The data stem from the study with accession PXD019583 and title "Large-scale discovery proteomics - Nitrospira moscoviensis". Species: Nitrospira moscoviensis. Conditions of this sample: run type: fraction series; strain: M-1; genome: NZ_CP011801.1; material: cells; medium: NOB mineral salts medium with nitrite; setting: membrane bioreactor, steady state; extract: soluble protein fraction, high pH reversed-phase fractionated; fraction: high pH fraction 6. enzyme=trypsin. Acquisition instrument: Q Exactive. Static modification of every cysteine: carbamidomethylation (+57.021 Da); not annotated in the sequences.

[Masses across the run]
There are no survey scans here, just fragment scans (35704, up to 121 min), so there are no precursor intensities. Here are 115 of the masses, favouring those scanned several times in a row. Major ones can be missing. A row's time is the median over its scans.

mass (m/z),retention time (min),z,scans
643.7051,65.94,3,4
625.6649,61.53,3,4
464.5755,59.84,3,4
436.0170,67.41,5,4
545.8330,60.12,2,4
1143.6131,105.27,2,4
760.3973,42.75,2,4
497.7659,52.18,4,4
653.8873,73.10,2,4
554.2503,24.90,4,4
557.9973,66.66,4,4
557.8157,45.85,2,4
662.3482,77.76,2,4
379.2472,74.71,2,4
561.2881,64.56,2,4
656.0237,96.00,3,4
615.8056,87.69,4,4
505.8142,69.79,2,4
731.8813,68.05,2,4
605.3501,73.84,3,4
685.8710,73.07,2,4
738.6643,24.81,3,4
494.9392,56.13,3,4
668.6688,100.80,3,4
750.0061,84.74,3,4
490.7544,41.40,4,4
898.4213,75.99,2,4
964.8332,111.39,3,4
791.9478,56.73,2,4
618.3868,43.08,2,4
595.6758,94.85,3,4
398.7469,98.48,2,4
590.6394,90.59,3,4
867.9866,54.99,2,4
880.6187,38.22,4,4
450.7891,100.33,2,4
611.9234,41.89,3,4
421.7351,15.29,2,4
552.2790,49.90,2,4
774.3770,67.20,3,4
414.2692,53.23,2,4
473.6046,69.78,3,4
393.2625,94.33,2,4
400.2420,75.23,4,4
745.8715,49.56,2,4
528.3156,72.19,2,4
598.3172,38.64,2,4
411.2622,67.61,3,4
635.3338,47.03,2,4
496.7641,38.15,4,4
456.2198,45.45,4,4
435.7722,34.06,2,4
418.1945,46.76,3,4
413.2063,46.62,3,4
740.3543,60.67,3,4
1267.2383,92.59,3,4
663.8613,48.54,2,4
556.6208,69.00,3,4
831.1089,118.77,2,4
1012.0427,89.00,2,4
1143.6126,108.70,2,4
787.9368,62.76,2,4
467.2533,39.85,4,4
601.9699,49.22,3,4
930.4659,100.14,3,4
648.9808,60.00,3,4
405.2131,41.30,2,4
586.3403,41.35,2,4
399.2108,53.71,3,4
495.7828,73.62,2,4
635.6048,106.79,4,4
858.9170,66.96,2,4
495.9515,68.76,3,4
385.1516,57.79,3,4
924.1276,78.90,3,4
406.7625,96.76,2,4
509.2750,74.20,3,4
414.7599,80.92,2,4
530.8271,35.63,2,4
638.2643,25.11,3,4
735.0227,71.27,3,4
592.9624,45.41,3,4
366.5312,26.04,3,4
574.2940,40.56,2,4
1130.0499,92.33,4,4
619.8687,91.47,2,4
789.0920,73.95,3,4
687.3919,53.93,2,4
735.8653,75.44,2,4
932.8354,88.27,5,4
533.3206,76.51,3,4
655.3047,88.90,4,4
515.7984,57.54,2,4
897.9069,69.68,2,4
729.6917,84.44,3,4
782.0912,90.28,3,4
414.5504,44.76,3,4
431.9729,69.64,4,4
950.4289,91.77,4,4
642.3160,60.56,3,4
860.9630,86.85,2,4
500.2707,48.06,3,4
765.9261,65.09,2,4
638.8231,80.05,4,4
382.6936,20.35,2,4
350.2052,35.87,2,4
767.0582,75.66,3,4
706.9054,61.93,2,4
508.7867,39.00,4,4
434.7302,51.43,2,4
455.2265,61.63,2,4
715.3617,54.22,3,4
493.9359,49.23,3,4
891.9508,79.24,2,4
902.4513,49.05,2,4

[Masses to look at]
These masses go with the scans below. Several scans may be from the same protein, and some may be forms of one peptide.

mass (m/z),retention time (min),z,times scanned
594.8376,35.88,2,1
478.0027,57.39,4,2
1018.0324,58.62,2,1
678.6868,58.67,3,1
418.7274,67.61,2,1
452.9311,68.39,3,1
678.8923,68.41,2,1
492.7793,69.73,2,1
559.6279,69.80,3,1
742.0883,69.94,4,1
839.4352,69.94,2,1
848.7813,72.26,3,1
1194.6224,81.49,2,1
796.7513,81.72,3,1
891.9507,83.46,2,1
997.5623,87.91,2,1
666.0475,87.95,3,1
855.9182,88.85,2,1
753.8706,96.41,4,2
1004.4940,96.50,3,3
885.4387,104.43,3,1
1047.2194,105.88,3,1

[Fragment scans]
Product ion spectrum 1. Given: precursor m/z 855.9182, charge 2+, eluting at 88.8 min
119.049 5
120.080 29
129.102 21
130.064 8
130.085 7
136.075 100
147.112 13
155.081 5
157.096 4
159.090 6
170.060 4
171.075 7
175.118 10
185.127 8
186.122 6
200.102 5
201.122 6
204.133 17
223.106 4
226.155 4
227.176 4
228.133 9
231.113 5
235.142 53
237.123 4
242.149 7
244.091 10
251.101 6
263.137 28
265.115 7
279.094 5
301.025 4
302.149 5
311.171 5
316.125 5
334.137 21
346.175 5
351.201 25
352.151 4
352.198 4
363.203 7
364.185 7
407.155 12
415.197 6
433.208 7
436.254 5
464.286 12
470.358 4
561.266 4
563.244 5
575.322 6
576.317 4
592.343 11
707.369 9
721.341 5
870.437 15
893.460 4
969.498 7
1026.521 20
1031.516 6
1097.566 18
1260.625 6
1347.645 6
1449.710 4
Peak assignments: y1 +K = 147.11, y2 +G = 204.13, y3 +F = 351.20, y4 +I = 464.29, y5 +Q = 592.34, y6 +D = 707.37, y7 +Y = 870.44, y8 +V = 969.50, y9 +G = 1026.52, y10 +A = 1097.57, y11 +Y = 1260.63, y12 +S = 1347.65, b2 +VY = 263.14, b3 +T = 364.19, y1-H2O = 129.10, y1-NH3 = 130.09, y2-H2O = 186.12, y5-NH3 = 575.32, b3-H2O = 346.18, b4-H2O = 433.21, a2 = 235.14, internal GV = 157.10, internal SY-CO = 223.11, internal AGV = 228.13, internal YT-CO = 237.12, internal QI = 242.15, internal DQ = 244.09, internal SY = 251.10, internal YT = 265.12, internal YD = 279.09, internal YTS-H2O = 334.14, internal YTS = 352.15, internal YDQ = 407.16, imm. F = 120.08, imm. Y = 136.08
Likeliest peptide: VYTSYAGVYDQIFGK
Est. probability: 99%
Protein: Phosphatidylethanolamine N-methyltransferase (pmtA, A0A0K2G7A6)

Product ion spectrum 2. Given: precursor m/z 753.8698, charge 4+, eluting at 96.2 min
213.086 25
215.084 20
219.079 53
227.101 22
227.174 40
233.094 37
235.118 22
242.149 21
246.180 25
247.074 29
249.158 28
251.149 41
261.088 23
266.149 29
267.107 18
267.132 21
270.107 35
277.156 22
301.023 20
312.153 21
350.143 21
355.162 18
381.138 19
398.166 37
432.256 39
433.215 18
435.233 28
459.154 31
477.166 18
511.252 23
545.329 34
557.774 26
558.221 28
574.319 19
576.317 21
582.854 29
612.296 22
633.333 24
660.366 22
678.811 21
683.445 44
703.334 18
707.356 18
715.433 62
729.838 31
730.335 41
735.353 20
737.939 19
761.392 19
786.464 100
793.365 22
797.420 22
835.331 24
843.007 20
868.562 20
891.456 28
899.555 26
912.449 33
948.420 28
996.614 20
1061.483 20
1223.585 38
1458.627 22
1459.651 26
Peak assignments: y2 +VK = 246.18, y5 +AEV = 545.33, y7 +GI = 715.43, y8 +A = 786.46, y9 +I = 899.56, y12^2+ +PPA = 582.85, b2 +EM = 261.09, a2 = 233.09
Likeliest peptide: EMEPGDQILFYHSN[Deamidated]ADPPAIAGIAEVVK
Est. probability: 45%
Next best: EMEPGDQILFYHSNADPPAIAGIAEVVK at M+1, 25%; EMEPGDQ[Deamidated]ILFYHSNADPPAIAGIAEVVK, 20%
Protein: EVE domain-containing protein (NITMOv2_4415, A0A0K2GIL6)

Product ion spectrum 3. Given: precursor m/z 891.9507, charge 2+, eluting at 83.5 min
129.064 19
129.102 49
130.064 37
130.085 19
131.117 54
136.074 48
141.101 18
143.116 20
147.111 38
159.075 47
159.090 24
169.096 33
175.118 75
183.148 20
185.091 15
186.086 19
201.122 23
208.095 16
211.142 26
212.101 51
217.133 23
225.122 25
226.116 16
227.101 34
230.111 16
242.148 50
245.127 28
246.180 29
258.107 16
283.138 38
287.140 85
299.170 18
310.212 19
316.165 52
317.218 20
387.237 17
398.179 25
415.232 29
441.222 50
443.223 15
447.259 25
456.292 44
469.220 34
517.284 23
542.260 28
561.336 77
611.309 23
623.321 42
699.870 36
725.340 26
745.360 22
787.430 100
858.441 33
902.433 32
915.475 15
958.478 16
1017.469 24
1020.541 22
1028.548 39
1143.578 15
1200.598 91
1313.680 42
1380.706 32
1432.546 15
Peak assignments: y1 +R = 175.12, y4 +PAL = 456.29, y6 +CE = 745.36, y7 +I = 858.44, y9 +AV = 1028.55, y10 +D = 1143.58, y11 +G = 1200.60, y12 +I = 1313.68, b2 +AP = 169.10, b3 +N = 283.14, b4 +W = 469.22, a2 = 141.10, a4 = 441.22, internal PNW = 398.18, imm. W = 159.09
Likeliest peptide: APNWIGDAVICEPALR at M+1
Est. probability: 99%
Protein: lipopolysaccharide heptosyltransferase II (gmhB, A0A0K2GGF9)

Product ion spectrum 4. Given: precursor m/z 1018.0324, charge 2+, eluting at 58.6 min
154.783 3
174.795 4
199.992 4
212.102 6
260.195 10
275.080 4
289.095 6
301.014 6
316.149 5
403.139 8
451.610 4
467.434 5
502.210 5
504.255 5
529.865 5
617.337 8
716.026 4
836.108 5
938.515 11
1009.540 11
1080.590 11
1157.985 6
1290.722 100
Peak assignments: y5 = 504.26, y6 +L = 617.34, y9 +HAI = 938.52, y10 +A = 1009.54, y11 +A = 1080.59, y13 +PI = 1290.72, internal GGC = 275.08, internal CQ = 289.10, internal GGCQ = 403.14
Likeliest peptide: LEGGCQVPIAAHAILSGQGR at M+1
Est. probability: 90%
Protein: Porphobilinogen deaminase (hemC, A0A0K2GB73)

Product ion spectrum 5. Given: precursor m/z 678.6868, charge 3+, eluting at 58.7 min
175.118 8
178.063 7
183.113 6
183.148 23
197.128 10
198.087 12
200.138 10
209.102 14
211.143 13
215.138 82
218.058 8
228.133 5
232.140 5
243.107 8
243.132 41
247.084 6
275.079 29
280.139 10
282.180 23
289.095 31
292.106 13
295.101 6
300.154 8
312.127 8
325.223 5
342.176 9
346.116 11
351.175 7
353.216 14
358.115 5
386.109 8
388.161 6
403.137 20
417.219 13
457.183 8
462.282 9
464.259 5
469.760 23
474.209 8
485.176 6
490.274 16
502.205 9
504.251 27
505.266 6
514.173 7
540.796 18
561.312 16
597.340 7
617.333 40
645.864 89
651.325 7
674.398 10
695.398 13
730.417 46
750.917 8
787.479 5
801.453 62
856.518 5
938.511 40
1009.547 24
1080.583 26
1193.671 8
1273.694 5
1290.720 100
Peak assignments: y1 +R = 175.12, y2 +G = 232.14, y4 +GQ = 417.22, y5 +S = 504.25, y6 +L = 617.33, y7 +I = 730.42, y8 +A = 801.45, y9 +H = 938.51, y9^2+ = 469.76, y10 +A = 1009.55, y11 +A = 1080.58, y11^2+ = 540.80, y12 +I = 1193.67, y12^2+ = 597.34, y13 +P = 1290.72, y13^2+ = 645.86, y14^2+ +V = 695.40, b2 +LE = 243.13, b3 +G = 300.15, y13-NH3 = 1273.69, y15-NH3^2+ = 750.92, a2 = 215.14, internal PI-CO = 183.15, internal VP = 197.13, internal QV-CO = 200.14, internal AH = 209.10, internal PI = 211.14, internal GC = 218.06, internal QV = 228.13, internal GQG = 243.11, internal GGC = 275.08, internal AAH = 280.14, internal PIA = 282.18, internal CQ = 289.10, internal GCQ = 346.12, internal AAHA = 351.18, internal PIAA = 353.22, internal CQV = 388.16, internal GGCQ = 403.14, internal PIAAH = 490.27, internal PIAAHA = 561.31
Likeliest peptide: LEGGCQVPIAAHAILSGQGR
Est. probability: 99%
Protein: Porphobilinogen deaminase (hemC, A0A0K2GB73)

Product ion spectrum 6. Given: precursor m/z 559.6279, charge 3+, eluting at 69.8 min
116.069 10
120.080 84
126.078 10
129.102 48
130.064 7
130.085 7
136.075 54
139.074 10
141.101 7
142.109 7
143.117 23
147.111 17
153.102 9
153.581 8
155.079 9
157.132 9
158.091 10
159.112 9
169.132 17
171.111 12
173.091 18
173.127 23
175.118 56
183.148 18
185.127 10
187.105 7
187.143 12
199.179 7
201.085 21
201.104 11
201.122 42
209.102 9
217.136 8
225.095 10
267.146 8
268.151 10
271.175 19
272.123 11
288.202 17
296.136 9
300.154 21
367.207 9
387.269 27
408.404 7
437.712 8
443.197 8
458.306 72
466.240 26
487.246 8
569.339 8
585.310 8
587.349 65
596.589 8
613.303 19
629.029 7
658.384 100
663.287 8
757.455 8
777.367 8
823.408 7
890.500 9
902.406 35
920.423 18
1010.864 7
Peak assignments: y1 +R = 175.12, y2 +L = 288.20, y3 +V = 387.27, y4 +A = 458.31, y5 +E = 587.35, y6 +A = 658.38, y7 +V = 757.46, b2 +GI = 171.11, b5 +SHA = 466.24, b6 +F = 613.30, b9 +YGS = 920.42, y1-NH3 = 158.09, y2-NH3 = 271.18, y5-H2O = 569.34, b2-H2O = 153.10, b9-H2O = 902.41, a2 = 143.12, a6 = 585.31, internal SV-CO = 159.11, internal AE-CO = 173.09, internal IS-CO = 173.13, internal SV = 187.11, internal AE = 201.09, internal IS = 201.12, internal HA = 209.10, internal SH = 225.10, internal AEA = 272.12, internal SHA = 296.14, internal VAE = 300.15, imm. F = 120.08, imm. Y = 136.08
Likeliest peptide: GISHAFYGSVAEAVLR
Est. probability: 99%
Protein: Putative Universal stress protein (NITMOv2_3828, A0A0K2GHW2)

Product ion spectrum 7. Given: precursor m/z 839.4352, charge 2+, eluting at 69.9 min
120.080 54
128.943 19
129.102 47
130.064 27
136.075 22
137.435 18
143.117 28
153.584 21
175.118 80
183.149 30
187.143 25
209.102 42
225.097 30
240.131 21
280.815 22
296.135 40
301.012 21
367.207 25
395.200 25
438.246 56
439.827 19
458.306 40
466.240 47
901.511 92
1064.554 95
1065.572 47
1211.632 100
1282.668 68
Peak assignments: y1 +R = 175.12, y4 +AVL = 458.31, y9 = 901.51, y10 +Y = 1064.55, y11 +F = 1211.63, y12 +A = 1282.67, b4 = 395.20, b5 +A = 466.24, b3-H2O = 240.13, a2 = 143.12, a4 = 367.21, a5 = 438.25, internal HA = 209.10, internal SH = 225.10, internal SHA = 296.14, imm. F = 120.08, imm. Y = 136.08
Likeliest peptide: GISHAFYGSVAEAVLR at M+1
Est. probability: 90%
Protein: Putative Universal stress protein (NITMOv2_3828, A0A0K2GHW2)

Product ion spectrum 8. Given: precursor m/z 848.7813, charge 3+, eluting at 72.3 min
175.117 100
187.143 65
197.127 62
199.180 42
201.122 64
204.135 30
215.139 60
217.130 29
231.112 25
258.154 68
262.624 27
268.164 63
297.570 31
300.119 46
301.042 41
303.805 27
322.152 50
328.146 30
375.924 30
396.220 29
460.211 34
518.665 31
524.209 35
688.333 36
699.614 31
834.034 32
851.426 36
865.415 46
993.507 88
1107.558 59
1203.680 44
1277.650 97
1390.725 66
Peak assignments: y1 +R = 175.12, y10 = 993.51, y11 +N = 1107.56, y13 +GI = 1277.65, y14 +I = 1390.73, b2 +LT = 215.14, b2-H2O = 197.13, b3-H2O = 268.16, b5-H2O = 396.22, a2 = 187.14, internal PSD = 300.12
Likeliest peptide: LTAAGIEPSDVVIGINPGSTYGGAKR at M+1
Est. probability: 60%
Protein: lipopolysaccharide heptosyltransferase II (gmhB, A0A0K2GGF9), if the peptide is right

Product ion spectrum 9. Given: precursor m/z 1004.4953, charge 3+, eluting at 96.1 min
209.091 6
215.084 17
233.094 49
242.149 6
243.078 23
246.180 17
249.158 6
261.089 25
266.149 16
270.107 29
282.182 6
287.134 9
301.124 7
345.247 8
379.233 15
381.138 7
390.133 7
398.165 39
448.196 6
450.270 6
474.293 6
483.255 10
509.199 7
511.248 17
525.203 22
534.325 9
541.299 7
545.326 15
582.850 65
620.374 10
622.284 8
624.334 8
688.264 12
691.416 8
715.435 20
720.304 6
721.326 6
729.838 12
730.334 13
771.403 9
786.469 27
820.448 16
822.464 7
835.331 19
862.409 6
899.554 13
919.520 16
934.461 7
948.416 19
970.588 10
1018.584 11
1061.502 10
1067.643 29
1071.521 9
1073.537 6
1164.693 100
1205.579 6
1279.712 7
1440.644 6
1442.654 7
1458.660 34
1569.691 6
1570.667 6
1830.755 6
Peak assignments: y2 +VK = 246.18, y3 +V = 345.25, y4 +E = 474.29, y5 +A = 545.33, y7 +GI = 715.44, y8 +A = 786.47, y9 +I = 899.55, y10 +A = 970.59, y11 +P = 1067.64, y11^2+ = 534.33, y12 +P = 1164.69, y12^2+ = 582.85, y13 +D = 1279.71, b2 +EM = 261.09, b3 +E = 390.13, b2-H2O = 243.08, b16-NH3 = 1830.76, a2 = 233.09, internal QI = 242.15, internal PPA = 266.15, internal PGD = 270.11, internal PAI = 282.18, internal PPAI = 379.23, internal PGDQ = 398.17, internal FYH = 448.20, internal PPAIA = 450.27, internal PGDQI = 511.25, internal PGDQIL = 624.33
Likeliest peptide: EMEPGDQILFYHSNADPPAIAGIAEVVK
Est. probability: 90%
Protein: EVE domain-containing protein (NITMOv2_4415, A0A0K2GIL6)

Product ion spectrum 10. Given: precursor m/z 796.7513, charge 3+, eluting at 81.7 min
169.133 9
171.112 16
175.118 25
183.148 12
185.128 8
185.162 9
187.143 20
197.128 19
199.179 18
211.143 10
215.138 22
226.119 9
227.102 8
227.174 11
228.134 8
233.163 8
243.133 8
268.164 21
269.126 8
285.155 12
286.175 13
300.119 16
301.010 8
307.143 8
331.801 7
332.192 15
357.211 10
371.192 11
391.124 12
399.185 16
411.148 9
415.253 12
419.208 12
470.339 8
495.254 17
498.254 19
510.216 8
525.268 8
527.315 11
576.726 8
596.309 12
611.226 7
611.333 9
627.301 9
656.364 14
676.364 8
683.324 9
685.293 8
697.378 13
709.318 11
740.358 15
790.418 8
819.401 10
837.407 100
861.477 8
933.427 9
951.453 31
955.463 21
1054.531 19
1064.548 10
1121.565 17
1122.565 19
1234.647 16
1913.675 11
Peak assignments: y4 = 332.19, y5 +Y = 495.25, y6 +T = 596.31, y7 +S = 683.32, y8 +G = 740.36, y9 +P = 837.41, y9^2+ = 419.21, y10 +N = 951.45, y11 +I = 1064.55, y12 +G = 1121.57, y13 +I = 1234.65, b2 +LT = 215.14, b3 +A = 286.18, b4 +A = 357.21, b6 +GI = 527.32, b7 +E = 656.36, b10 +PSD = 955.46, b11 +V = 1054.53, y9-H2O = 819.40, y10-H2O = 933.43, b2-H2O = 197.13, b3-H2O = 268.16, a2 = 187.14, precursor-H2O^3+ = 790.42, internal GI = 171.11, internal EP = 227.10, internal IN = 228.13, internal IE = 243.13, internal NPG = 269.13, internal GIN = 285.16, internal PSD = 300.12, internal AGIE = 371.19, internal PSDV = 399.19, internal PSDVV = 498.25, internal PSDVVI = 611.33, y12 M+1 = 1122.57
Likeliest peptide: LTAAGIEPSDVVIGINPGSTYGGAK at M+1
Est. probability: 99%
Protein: lipopolysaccharide heptosyltransferase II (gmhB, A0A0K2GGF9)

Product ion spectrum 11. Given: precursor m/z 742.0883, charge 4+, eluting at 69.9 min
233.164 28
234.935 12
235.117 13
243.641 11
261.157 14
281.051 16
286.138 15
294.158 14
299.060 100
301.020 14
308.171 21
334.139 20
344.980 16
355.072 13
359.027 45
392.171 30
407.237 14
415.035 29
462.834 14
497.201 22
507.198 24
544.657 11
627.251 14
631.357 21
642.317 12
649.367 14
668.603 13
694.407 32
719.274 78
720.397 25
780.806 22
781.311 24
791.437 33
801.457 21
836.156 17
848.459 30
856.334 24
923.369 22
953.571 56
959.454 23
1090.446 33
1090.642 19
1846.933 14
Peak assignments: y3 +GCR = 392.17, y4 +D = 507.20, y6 +PD = 719.27, y7 +H = 856.33, y8^2+ +H = 497.20, y9 +P = 1090.45, y12^2+ +YFC = 780.81, y15^2+ +DGI = 923.37, b3 +LGH = 308.17, b4 +V = 407.24, b6 +LE = 649.37, b7 +A = 720.40, b8 +A = 791.44, b9 +G = 848.46, b6-H2O = 631.36, internal LDG = 286.14, internal GHV = 294.16, y12^2+ M+1 = 781.31
Likeliest peptide: LGHVLEAAGASLDGIYFCPHHPDDGCR at M+1
Est. probability: 99%
Protein: lipopolysaccharide heptosyltransferase II (gmhB, A0A0K2GGF9)

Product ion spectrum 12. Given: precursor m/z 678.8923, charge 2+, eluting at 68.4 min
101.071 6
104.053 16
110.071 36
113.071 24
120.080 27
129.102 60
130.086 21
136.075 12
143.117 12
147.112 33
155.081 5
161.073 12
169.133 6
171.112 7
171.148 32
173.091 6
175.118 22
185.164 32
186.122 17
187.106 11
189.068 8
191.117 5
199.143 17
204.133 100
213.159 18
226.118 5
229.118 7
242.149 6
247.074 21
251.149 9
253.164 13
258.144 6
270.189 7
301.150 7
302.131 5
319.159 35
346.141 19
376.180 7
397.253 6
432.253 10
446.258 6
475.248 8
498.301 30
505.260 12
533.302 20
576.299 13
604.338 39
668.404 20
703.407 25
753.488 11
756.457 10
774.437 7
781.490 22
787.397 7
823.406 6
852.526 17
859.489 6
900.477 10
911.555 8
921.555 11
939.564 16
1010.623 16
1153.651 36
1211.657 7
Peak assignments: y1 +K = 147.11, y2 +G = 204.13, y3 +D = 319.16, y5 +SV = 505.26, y6 +A = 576.30, y9 +GLI = 859.49, b2 +LR = 270.19, b4 +LD = 498.30, b6 +GL = 668.40, b7 +I = 781.49, b8 +A = 852.53, b9 +S = 939.56, b11 +VD = 1153.65, y1-H2O = 129.10, y1-NH3 = 130.09, y2-H2O = 186.12, y2-NH3 = 187.11, y3-H2O = 301.15, y3-NH3 = 302.13, b2-NH3 = 253.16, b9-H2O = 921.56, internal ASV = 258.14
Likeliest peptide: LRLDGLIASVDGK
Est. probability: 99%
Protein: Porphobilinogen deaminase (hemC, A0A0K2GB73)
Probable second peptide in the scan: GMIDSYHVDAATAVATSAVR/3 at m/z 679.00, with y1 = 175.12, b2 = 189.07, y4 = 432.25, y5 = 533.30, y6 = 604.34, y7 = 703.41, y8 = 774.44

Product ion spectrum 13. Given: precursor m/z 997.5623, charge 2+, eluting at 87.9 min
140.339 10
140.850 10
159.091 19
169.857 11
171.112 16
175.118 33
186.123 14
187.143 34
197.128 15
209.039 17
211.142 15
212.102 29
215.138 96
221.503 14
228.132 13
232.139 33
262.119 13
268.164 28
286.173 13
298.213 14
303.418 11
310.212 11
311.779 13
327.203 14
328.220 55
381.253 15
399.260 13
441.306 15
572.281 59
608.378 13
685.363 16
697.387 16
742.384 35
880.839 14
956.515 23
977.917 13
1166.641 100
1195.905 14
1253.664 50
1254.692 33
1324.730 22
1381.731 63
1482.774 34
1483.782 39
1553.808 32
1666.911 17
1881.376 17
Peak assignments: y1 +R = 175.12, y2 +G = 232.14, y5 +PNE = 572.28, y6 +L = 685.36, y7 +G = 742.38, y9 +TL = 956.52, y11 +PI = 1166.64, y12 +S = 1253.66, y13 +A = 1324.73, y14 +G = 1381.73, y15 +T = 1482.77, y16 +A = 1553.81, y17 +I = 1666.91, b2 +TL = 215.14, b3 +I = 328.22, b4 +I = 441.31, b2-H2O = 197.13, b3-H2O = 310.21, a2 = 187.14, internal LG = 171.11, internal PI = 211.14, internal PN = 212.10, internal GLP = 268.16, internal IAT = 286.17, internal IIA = 298.21, internal IIAT = 399.26, y15 M+1 = 1483.78
Likeliest peptide: TLIIATGASPITLGLPNEGR
Est. probability: 99%
Protein: Thioredoxin reductase (trxB, A0A0K2G8Z8)

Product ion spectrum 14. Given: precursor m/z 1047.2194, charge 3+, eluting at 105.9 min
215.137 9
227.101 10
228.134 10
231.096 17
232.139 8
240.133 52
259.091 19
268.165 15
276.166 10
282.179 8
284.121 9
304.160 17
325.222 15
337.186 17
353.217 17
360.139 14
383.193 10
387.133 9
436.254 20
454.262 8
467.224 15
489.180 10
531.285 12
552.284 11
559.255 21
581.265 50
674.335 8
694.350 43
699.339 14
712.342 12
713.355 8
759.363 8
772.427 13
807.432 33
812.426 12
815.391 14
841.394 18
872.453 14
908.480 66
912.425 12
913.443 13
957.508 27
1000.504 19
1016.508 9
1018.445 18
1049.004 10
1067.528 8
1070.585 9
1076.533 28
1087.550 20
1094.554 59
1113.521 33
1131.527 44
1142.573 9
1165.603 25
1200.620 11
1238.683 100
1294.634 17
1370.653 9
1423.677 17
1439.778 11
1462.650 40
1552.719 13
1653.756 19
Peak assignments: y2 +GR = 232.14, y5 +GIE = 531.29, y8 +GAL = 772.43, y10 +GQ = 957.51, y11 +I = 1070.59, y13 +PA = 1238.68, b6 = 699.34, b7 +I = 812.43, b5-H2O = 552.28
Likeliest peptide: LAWAQEITEYLDPAVSLPAIGQGALGIEGR at M+1
Est. probability: 90%
Protein: Porphobilinogen deaminase (hemC, A0A0K2GB73)

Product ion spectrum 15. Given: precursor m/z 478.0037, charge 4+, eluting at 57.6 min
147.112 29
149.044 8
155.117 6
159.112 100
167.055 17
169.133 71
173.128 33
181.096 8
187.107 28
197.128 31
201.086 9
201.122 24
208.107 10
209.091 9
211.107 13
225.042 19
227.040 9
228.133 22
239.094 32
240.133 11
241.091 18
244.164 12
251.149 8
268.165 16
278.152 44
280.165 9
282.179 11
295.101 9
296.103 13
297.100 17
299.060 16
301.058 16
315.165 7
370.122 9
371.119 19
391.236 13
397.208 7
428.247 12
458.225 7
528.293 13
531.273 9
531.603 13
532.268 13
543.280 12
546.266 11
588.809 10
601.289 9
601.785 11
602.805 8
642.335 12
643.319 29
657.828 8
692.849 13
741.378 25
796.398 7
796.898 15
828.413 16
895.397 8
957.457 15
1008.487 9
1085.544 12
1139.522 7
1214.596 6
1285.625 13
Peak assignments: y1 +K = 147.11, y2 +M = 278.15, y3 +I = 391.24, y4 +H = 528.29, y5 +N = 642.34, y6 +W = 828.41, y7 +E = 957.46, y8 +K = 1085.54, y8^2+ = 543.28, y9 +E = 1214.60, y10 +A = 1285.63, y10^2+ = 643.32, y11^2+ +V = 692.85, y12^2+ +P = 741.38, b2 +LS = 201.12, b4 +VQ = 428.25, y13-H2O^2+ = 796.40, y13-NH3^2+ = 796.90, b3-H2O = 282.18, a2 = 173.13, internal PVA = 268.17, internal SVQ = 315.17, internal PVAE = 397.21, internal AEKE = 458.23
Likeliest peptide: LSVQPVAEKEWNHIMK
Est. probability: 99%
Protein: EVE domain-containing protein (NITMOv2_4415, A0A0K2GIL6)

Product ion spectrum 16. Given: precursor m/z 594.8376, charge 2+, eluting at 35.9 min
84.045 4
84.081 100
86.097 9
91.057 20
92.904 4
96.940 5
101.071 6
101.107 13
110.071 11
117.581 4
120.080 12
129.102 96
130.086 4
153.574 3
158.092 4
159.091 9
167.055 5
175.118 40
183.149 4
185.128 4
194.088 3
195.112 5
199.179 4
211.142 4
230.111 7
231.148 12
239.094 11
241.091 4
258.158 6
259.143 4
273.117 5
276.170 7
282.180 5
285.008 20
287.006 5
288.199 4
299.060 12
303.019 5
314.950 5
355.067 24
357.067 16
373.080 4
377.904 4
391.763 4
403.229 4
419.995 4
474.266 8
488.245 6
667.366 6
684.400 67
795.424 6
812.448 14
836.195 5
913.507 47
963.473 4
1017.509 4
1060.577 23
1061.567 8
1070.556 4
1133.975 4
Peak assignments: y1 +R = 175.12, y3 +LD = 403.23, y4 +A = 474.27, y6 +PL = 684.40, y8 +TQ = 913.51, y9 +F = 1060.58, b2 +KF = 276.17, y1-NH3 = 158.09, y2-NH3 = 273.12, y7-NH3 = 795.42, b2-H2O = 258.16, b2-NH3 = 259.14, b4-NH3 = 488.25, a1 = 101.11, internal PLA = 282.18, imm. Q-NH3 = 84.05, imm. K-NH3 = 84.08, imm. L/I = 86.10, imm. Q = 101.07, imm. F = 120.08
Likeliest peptide: KFTQPLALDR
Est. probability: 99%
Protein: EVE domain-containing protein (NITMOv2_4415, A0A0K2GIL6)

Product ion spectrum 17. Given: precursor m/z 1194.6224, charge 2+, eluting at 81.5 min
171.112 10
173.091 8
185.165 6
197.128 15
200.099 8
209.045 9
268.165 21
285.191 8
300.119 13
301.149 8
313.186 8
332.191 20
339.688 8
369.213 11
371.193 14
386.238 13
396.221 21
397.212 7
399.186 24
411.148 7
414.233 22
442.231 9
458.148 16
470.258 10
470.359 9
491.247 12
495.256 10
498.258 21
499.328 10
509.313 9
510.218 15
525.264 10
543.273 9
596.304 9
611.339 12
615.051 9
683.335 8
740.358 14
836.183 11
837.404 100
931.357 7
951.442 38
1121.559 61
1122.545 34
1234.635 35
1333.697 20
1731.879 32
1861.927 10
Peak assignments: y4 = 332.19, y5 +Y = 495.26, y6 +T = 596.30, y7 +S = 683.34, y8 +G = 740.36, y9 +P = 837.40, y10 +N = 951.44, y12 +GI = 1121.56, y13 +I = 1234.64, y14 +V = 1333.70, y18 = 1731.88, b5 = 414.23, b2-H2O = 197.13, b3-H2O = 268.17, b5-H2O = 396.22, b6-H2O = 509.31, a5 = 386.24, internal GI = 171.11, internal TA = 173.09, internal PSD = 300.12, internal TAAG = 301.15, internal AAGI = 313.19, internal AGIE = 371.19, internal PSDV = 399.19, internal PSDVVI = 611.34
Likeliest peptide: LTAAGIEPSDVVIGINPGSTYGGAK at M+1
Est. probability: 98%
Protein: lipopolysaccharide heptosyltransferase II (gmhB, A0A0K2GGF9)

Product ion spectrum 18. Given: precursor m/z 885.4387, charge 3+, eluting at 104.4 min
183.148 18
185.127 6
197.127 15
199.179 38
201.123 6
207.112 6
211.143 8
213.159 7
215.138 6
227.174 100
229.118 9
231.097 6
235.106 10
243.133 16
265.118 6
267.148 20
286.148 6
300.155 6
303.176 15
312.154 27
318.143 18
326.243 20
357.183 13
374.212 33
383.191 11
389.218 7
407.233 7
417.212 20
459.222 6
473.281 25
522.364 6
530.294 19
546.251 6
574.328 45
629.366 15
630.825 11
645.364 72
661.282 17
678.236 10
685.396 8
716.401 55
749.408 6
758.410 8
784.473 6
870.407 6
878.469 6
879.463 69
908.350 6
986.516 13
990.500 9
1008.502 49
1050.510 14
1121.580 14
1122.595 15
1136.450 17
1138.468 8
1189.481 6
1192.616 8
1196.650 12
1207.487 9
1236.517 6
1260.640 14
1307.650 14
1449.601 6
Peak assignments: y2 +QR = 303.18, y3 +A = 374.21, y4 +V = 473.28, y5 +T = 574.33, y6 +A = 645.36, y7 +A = 716.40, y8 +Y = 879.46, y9 +E = 1008.50, y10 +L = 1121.58, y11 +A = 1192.62, y12 +D = 1307.65, b2 +LL = 227.17, b3 +V = 326.24, b5 +PV = 522.36, b9 = 986.52, y2-NH3 = 286.15, y3-NH3 = 357.18, y9-H2O = 990.50, a2 = 199.18, internal AL = 185.13, internal VP = 197.13, internal SL = 201.12, internal FS-CO = 207.11, internal LV = 213.16, internal LE-CO = 215.14, internal LD = 229.12, internal FS = 235.11, internal LE = 243.13, internal LDA = 300.16, internal PVD = 312.15, internal PVDF = 459.22, internal PVDFS = 546.25, internal PVDFSD = 661.28
Likeliest peptide: LLVPVDFSDCSLDALEYAATVAQR at M+1
Est. probability: 99%
Protein: Putative Universal stress protein (NITMOv2_3828, A0A0K2GHW2)

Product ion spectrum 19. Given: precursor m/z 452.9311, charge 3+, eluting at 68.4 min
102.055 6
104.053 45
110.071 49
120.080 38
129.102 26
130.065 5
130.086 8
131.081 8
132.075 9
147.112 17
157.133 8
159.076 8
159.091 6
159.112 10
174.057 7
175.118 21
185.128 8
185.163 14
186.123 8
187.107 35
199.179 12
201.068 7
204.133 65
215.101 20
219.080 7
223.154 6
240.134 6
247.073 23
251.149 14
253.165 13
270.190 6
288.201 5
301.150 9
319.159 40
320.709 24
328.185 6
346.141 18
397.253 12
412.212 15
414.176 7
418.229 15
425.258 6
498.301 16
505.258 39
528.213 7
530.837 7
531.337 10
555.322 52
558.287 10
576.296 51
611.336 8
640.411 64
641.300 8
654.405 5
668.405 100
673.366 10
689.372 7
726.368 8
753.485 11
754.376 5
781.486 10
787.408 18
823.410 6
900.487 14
The same neutral mass as scan 12, at another charge and at about the same time. The peaks in common include that scan's b4, b6, b7, y1, y2, y3, y5 and y6.
Peak assignments: y1 +K = 147.11, y2 +G = 204.13, y3 +D = 319.16, y4 +V = 418.23, y5 +S = 505.26, y6 +A = 576.30, b2 +LR = 270.19, b4 +LD = 498.30, b5 +G = 555.32, b6 +L = 668.41, b7 +I = 781.49, y1-H2O = 129.10, y1-NH3 = 130.09, y2-H2O = 186.12, y2-NH3 = 187.11, y3-H2O = 301.15, y6-H2O = 558.29, b2-NH3 = 253.17, a6 = 640.41, internal AS-CO = 131.08, internal IA-CO = 157.13, internal AS = 159.08, internal IA = 185.13, internal VD = 215.10
Likeliest peptide: LRLDGLIASVDGK
Est. probability: 99%
Protein: Porphobilinogen deaminase (hemC, A0A0K2GB73)
Probable second peptide in the scan: MDVIINFEHLK/3 at m/z 453.58, with b2 = 247.07, b3 = 346.14, y3 = 397.25, y5 = 673.37, y6 = 787.41, y7 = 900.49

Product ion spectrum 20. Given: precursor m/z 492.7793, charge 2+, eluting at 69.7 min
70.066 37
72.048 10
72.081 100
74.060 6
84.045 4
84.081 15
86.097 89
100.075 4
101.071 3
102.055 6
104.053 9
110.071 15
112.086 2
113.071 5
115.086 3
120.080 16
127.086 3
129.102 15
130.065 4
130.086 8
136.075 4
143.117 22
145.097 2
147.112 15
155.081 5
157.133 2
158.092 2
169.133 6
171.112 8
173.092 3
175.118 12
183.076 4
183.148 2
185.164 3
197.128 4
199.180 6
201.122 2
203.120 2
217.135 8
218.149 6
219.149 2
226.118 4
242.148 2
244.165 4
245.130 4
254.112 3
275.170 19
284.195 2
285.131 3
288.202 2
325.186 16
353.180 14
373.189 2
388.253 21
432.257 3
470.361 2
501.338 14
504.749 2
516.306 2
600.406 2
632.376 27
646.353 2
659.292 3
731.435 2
Peak assignments: y1 +K = 147.11, y2 +A = 218.15, y3 +G = 275.17, y4 +L = 388.25, y5 +I = 501.34, y6 +M = 632.38, b2 +[Gln->pyro-Glu]-QA = 183.08, b3 +A = 254.11, b4 +V = 353.18, y1-H2O = 129.10, y1-NH3 = 130.09, y2-NH3 = 201.12, a1 = 84.05, a2 = 155.08, a3 = 226.12, a4 = 325.19, internal AV-CO = 143.12, internal AV = 171.11, internal MI-CO = 217.14, internal AAV = 242.15, internal MI = 245.13, internal ILG = 284.20, internal AAVM = 373.19, imm. V = 72.08, imm. K-NH3 = 84.08, imm. L/I = 86.10, imm. Q = 101.07, imm. M = 104.05
Likeliest peptide: [Gln->pyro-Glu]-QAAVMILGAK
Est. probability: 99%
Protein: lipopolysaccharide heptosyltransferase II (gmhB, A0A0K2GGF9)

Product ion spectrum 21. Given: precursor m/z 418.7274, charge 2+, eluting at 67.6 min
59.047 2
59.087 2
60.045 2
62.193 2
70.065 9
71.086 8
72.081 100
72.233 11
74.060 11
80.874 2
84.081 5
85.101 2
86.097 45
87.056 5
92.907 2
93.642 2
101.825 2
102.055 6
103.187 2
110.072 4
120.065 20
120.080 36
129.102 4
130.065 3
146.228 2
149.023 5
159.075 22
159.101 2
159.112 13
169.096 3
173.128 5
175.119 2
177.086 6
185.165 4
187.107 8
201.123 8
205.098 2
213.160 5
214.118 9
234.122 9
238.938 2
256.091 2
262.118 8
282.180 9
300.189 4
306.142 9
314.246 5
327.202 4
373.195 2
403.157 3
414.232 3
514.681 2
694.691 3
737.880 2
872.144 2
Peak assignments: -
Likeliest peptide: not identified

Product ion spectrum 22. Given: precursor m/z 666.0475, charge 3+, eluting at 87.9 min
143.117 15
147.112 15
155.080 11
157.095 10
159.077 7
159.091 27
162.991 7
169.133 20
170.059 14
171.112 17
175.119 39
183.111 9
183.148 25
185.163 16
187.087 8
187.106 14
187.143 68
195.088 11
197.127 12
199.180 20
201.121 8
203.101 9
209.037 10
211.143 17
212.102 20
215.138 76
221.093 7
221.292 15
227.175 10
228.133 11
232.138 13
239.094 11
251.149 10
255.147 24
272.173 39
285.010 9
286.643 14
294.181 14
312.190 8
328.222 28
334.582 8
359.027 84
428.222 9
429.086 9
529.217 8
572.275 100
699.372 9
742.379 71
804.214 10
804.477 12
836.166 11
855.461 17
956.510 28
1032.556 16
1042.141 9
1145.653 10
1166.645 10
Peak assignments: y1 +R = 175.12, y2 +G = 232.14, y5 +PNE = 572.28, y5^2+ = 286.64, y7 +GL = 742.38, y8 +L = 855.46, y9 +T = 956.51, y11 +PI = 1166.65, b2 +TL = 215.14, b3 +I = 328.22, b2-H2O = 197.13, a2 = 187.14, internal LG-CO = 143.12, internal TG = 159.08, internal LG = 171.11, internal PI-CO = 183.15, internal LI-CO = 199.18, internal PI = 211.14, internal PN = 212.10, internal LI = 227.18, internal PIT-H2O = 294.18, internal PIT = 312.19
Likeliest peptide: TLIIATGASPITLGLPNEGR at M+2
Est. probability: 90%
Protein: Thioredoxin reductase (trxB, A0A0K2G8Z8)

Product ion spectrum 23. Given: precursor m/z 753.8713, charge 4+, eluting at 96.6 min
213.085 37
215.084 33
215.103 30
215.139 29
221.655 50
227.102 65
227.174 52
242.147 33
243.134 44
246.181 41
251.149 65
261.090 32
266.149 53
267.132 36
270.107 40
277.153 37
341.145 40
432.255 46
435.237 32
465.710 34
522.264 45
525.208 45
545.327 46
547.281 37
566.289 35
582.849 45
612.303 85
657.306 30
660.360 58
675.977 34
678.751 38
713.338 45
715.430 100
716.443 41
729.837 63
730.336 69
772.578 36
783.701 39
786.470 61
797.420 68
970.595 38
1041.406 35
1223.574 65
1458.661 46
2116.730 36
Peak assignments: y2 +VK = 246.18, y5 +AEV = 545.33, y7 +GI = 715.43, y8 +A = 786.47, y10 +AI = 970.60, y12^2+ +PP = 582.85, b2 +EM = 261.09
Likeliest peptide: EMEPGDQILFYHSNADPPAIAGIAEVVK at M+1
Est. probability: 75%
Next best: EMEPGDQILFYHSN[Deamidated]ADPPAIAGIAEVVK, 10%
Protein: EVE domain-containing protein (NITMOv2_4415, A0A0K2GIL6)

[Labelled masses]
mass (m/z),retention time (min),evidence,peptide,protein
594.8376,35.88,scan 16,KFTQPLALDR,EVE domain-containing protein (A0A0K2GIL6)
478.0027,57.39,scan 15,LSVQPVAEKEWNHIMK,EVE domain-containing protein (A0A0K2GIL6)
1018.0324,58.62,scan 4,LEGGCQVPIAAHAILSGQGR at M+1,hemC
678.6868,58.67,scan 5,LEGGCQVPIAAHAILSGQGR,hemC
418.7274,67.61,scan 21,no label,-
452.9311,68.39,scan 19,LRLDGLIASVDGK,hemC
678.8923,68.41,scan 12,LRLDGLIASVDGK,hemC
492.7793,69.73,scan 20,[Gln->pyro-Glu]-QAAVMILGAK,gmhB
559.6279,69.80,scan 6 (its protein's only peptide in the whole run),GISHAFYGSVAEAVLR,Putative Universal stress protein (A0A0K2GHW2) (rests on one peptide)
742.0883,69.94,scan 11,LGHVLEAAGASLDGIYFCPHHPDDGCR at M+1,gmhB
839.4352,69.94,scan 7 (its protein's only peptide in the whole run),GISHAFYGSVAEAVLR at M+1,Putative Universal stress protein (A0A0K2GHW2) (rests on one peptide)
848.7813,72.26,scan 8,LTAAGIEPSDVVIGINPGSTYGGAKR at M+1 (uncertain),"gmhB, if the peptide is right"
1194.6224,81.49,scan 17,LTAAGIEPSDVVIGINPGSTYGGAK at M+1,gmhB
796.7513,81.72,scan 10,LTAAGIEPSDVVIGINPGSTYGGAK at M+1,gmhB
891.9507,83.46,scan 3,APNWIGDAVICEPALR at M+1,gmhB
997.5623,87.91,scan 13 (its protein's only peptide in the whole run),TLIIATGASPITLGLPNEGR,trxB (rests on one peptide)
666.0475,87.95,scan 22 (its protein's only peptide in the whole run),TLIIATGASPITLGLPNEGR at M+2,trxB (rests on one peptide)
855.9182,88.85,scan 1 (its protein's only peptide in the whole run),VYTSYAGVYDQIFGK,pmtA (rests on one peptide)
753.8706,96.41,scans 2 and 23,EMEPGDQILFYHSNADPPAIAGIAEVVK at M+1 (uncertain),EVE domain-containing protein (A0A0K2GIL6)
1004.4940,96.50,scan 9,EMEPGDQILFYHSNADPPAIAGIAEVVK,EVE domain-containing protein (A0A0K2GIL6)
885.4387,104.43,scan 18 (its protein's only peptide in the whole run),LLVPVDFSDCSLDALEYAATVAQR at M+1,Putative Universal stress protein (A0A0K2GHW2) (rests on one peptide)
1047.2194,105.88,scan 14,LAWAQEITEYLDPAVSLPAIGQGALGIEGR at M+1,hemC

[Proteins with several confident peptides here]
- Scans 2, 9, 15, 16 and 23: 3 peptides of EVE domain-containing protein (NITMOv2_4415, A0A0K2GIL6). These scans cover residues 53-80, 117-126 and 145-160 of its 164 residues.
- Scans 3, 10, 11, 17 and 20: 4 peptides of lipopolysaccharide heptosyltransferase II (gmhB, A0A0K2GGF9). These scans cover residues 27-42, 188-212, 237-246 and 461-487 of its 594 residues. Scan 8 may belong here too.
- Scans 4, 5, 12, 14 and 19: 3 peptides of Porphobilinogen deaminase (hemC, A0A0K2GB73). These scans cover residues 182-211 and 243-275 of its 315 residues.
- Scans 6, 7 and 18: 2 peptides of Putative Universal stress protein (NITMOv2_3828, A0A0K2GHW2). These scans cover residues 160-183 and 270-285 of its 321 residues.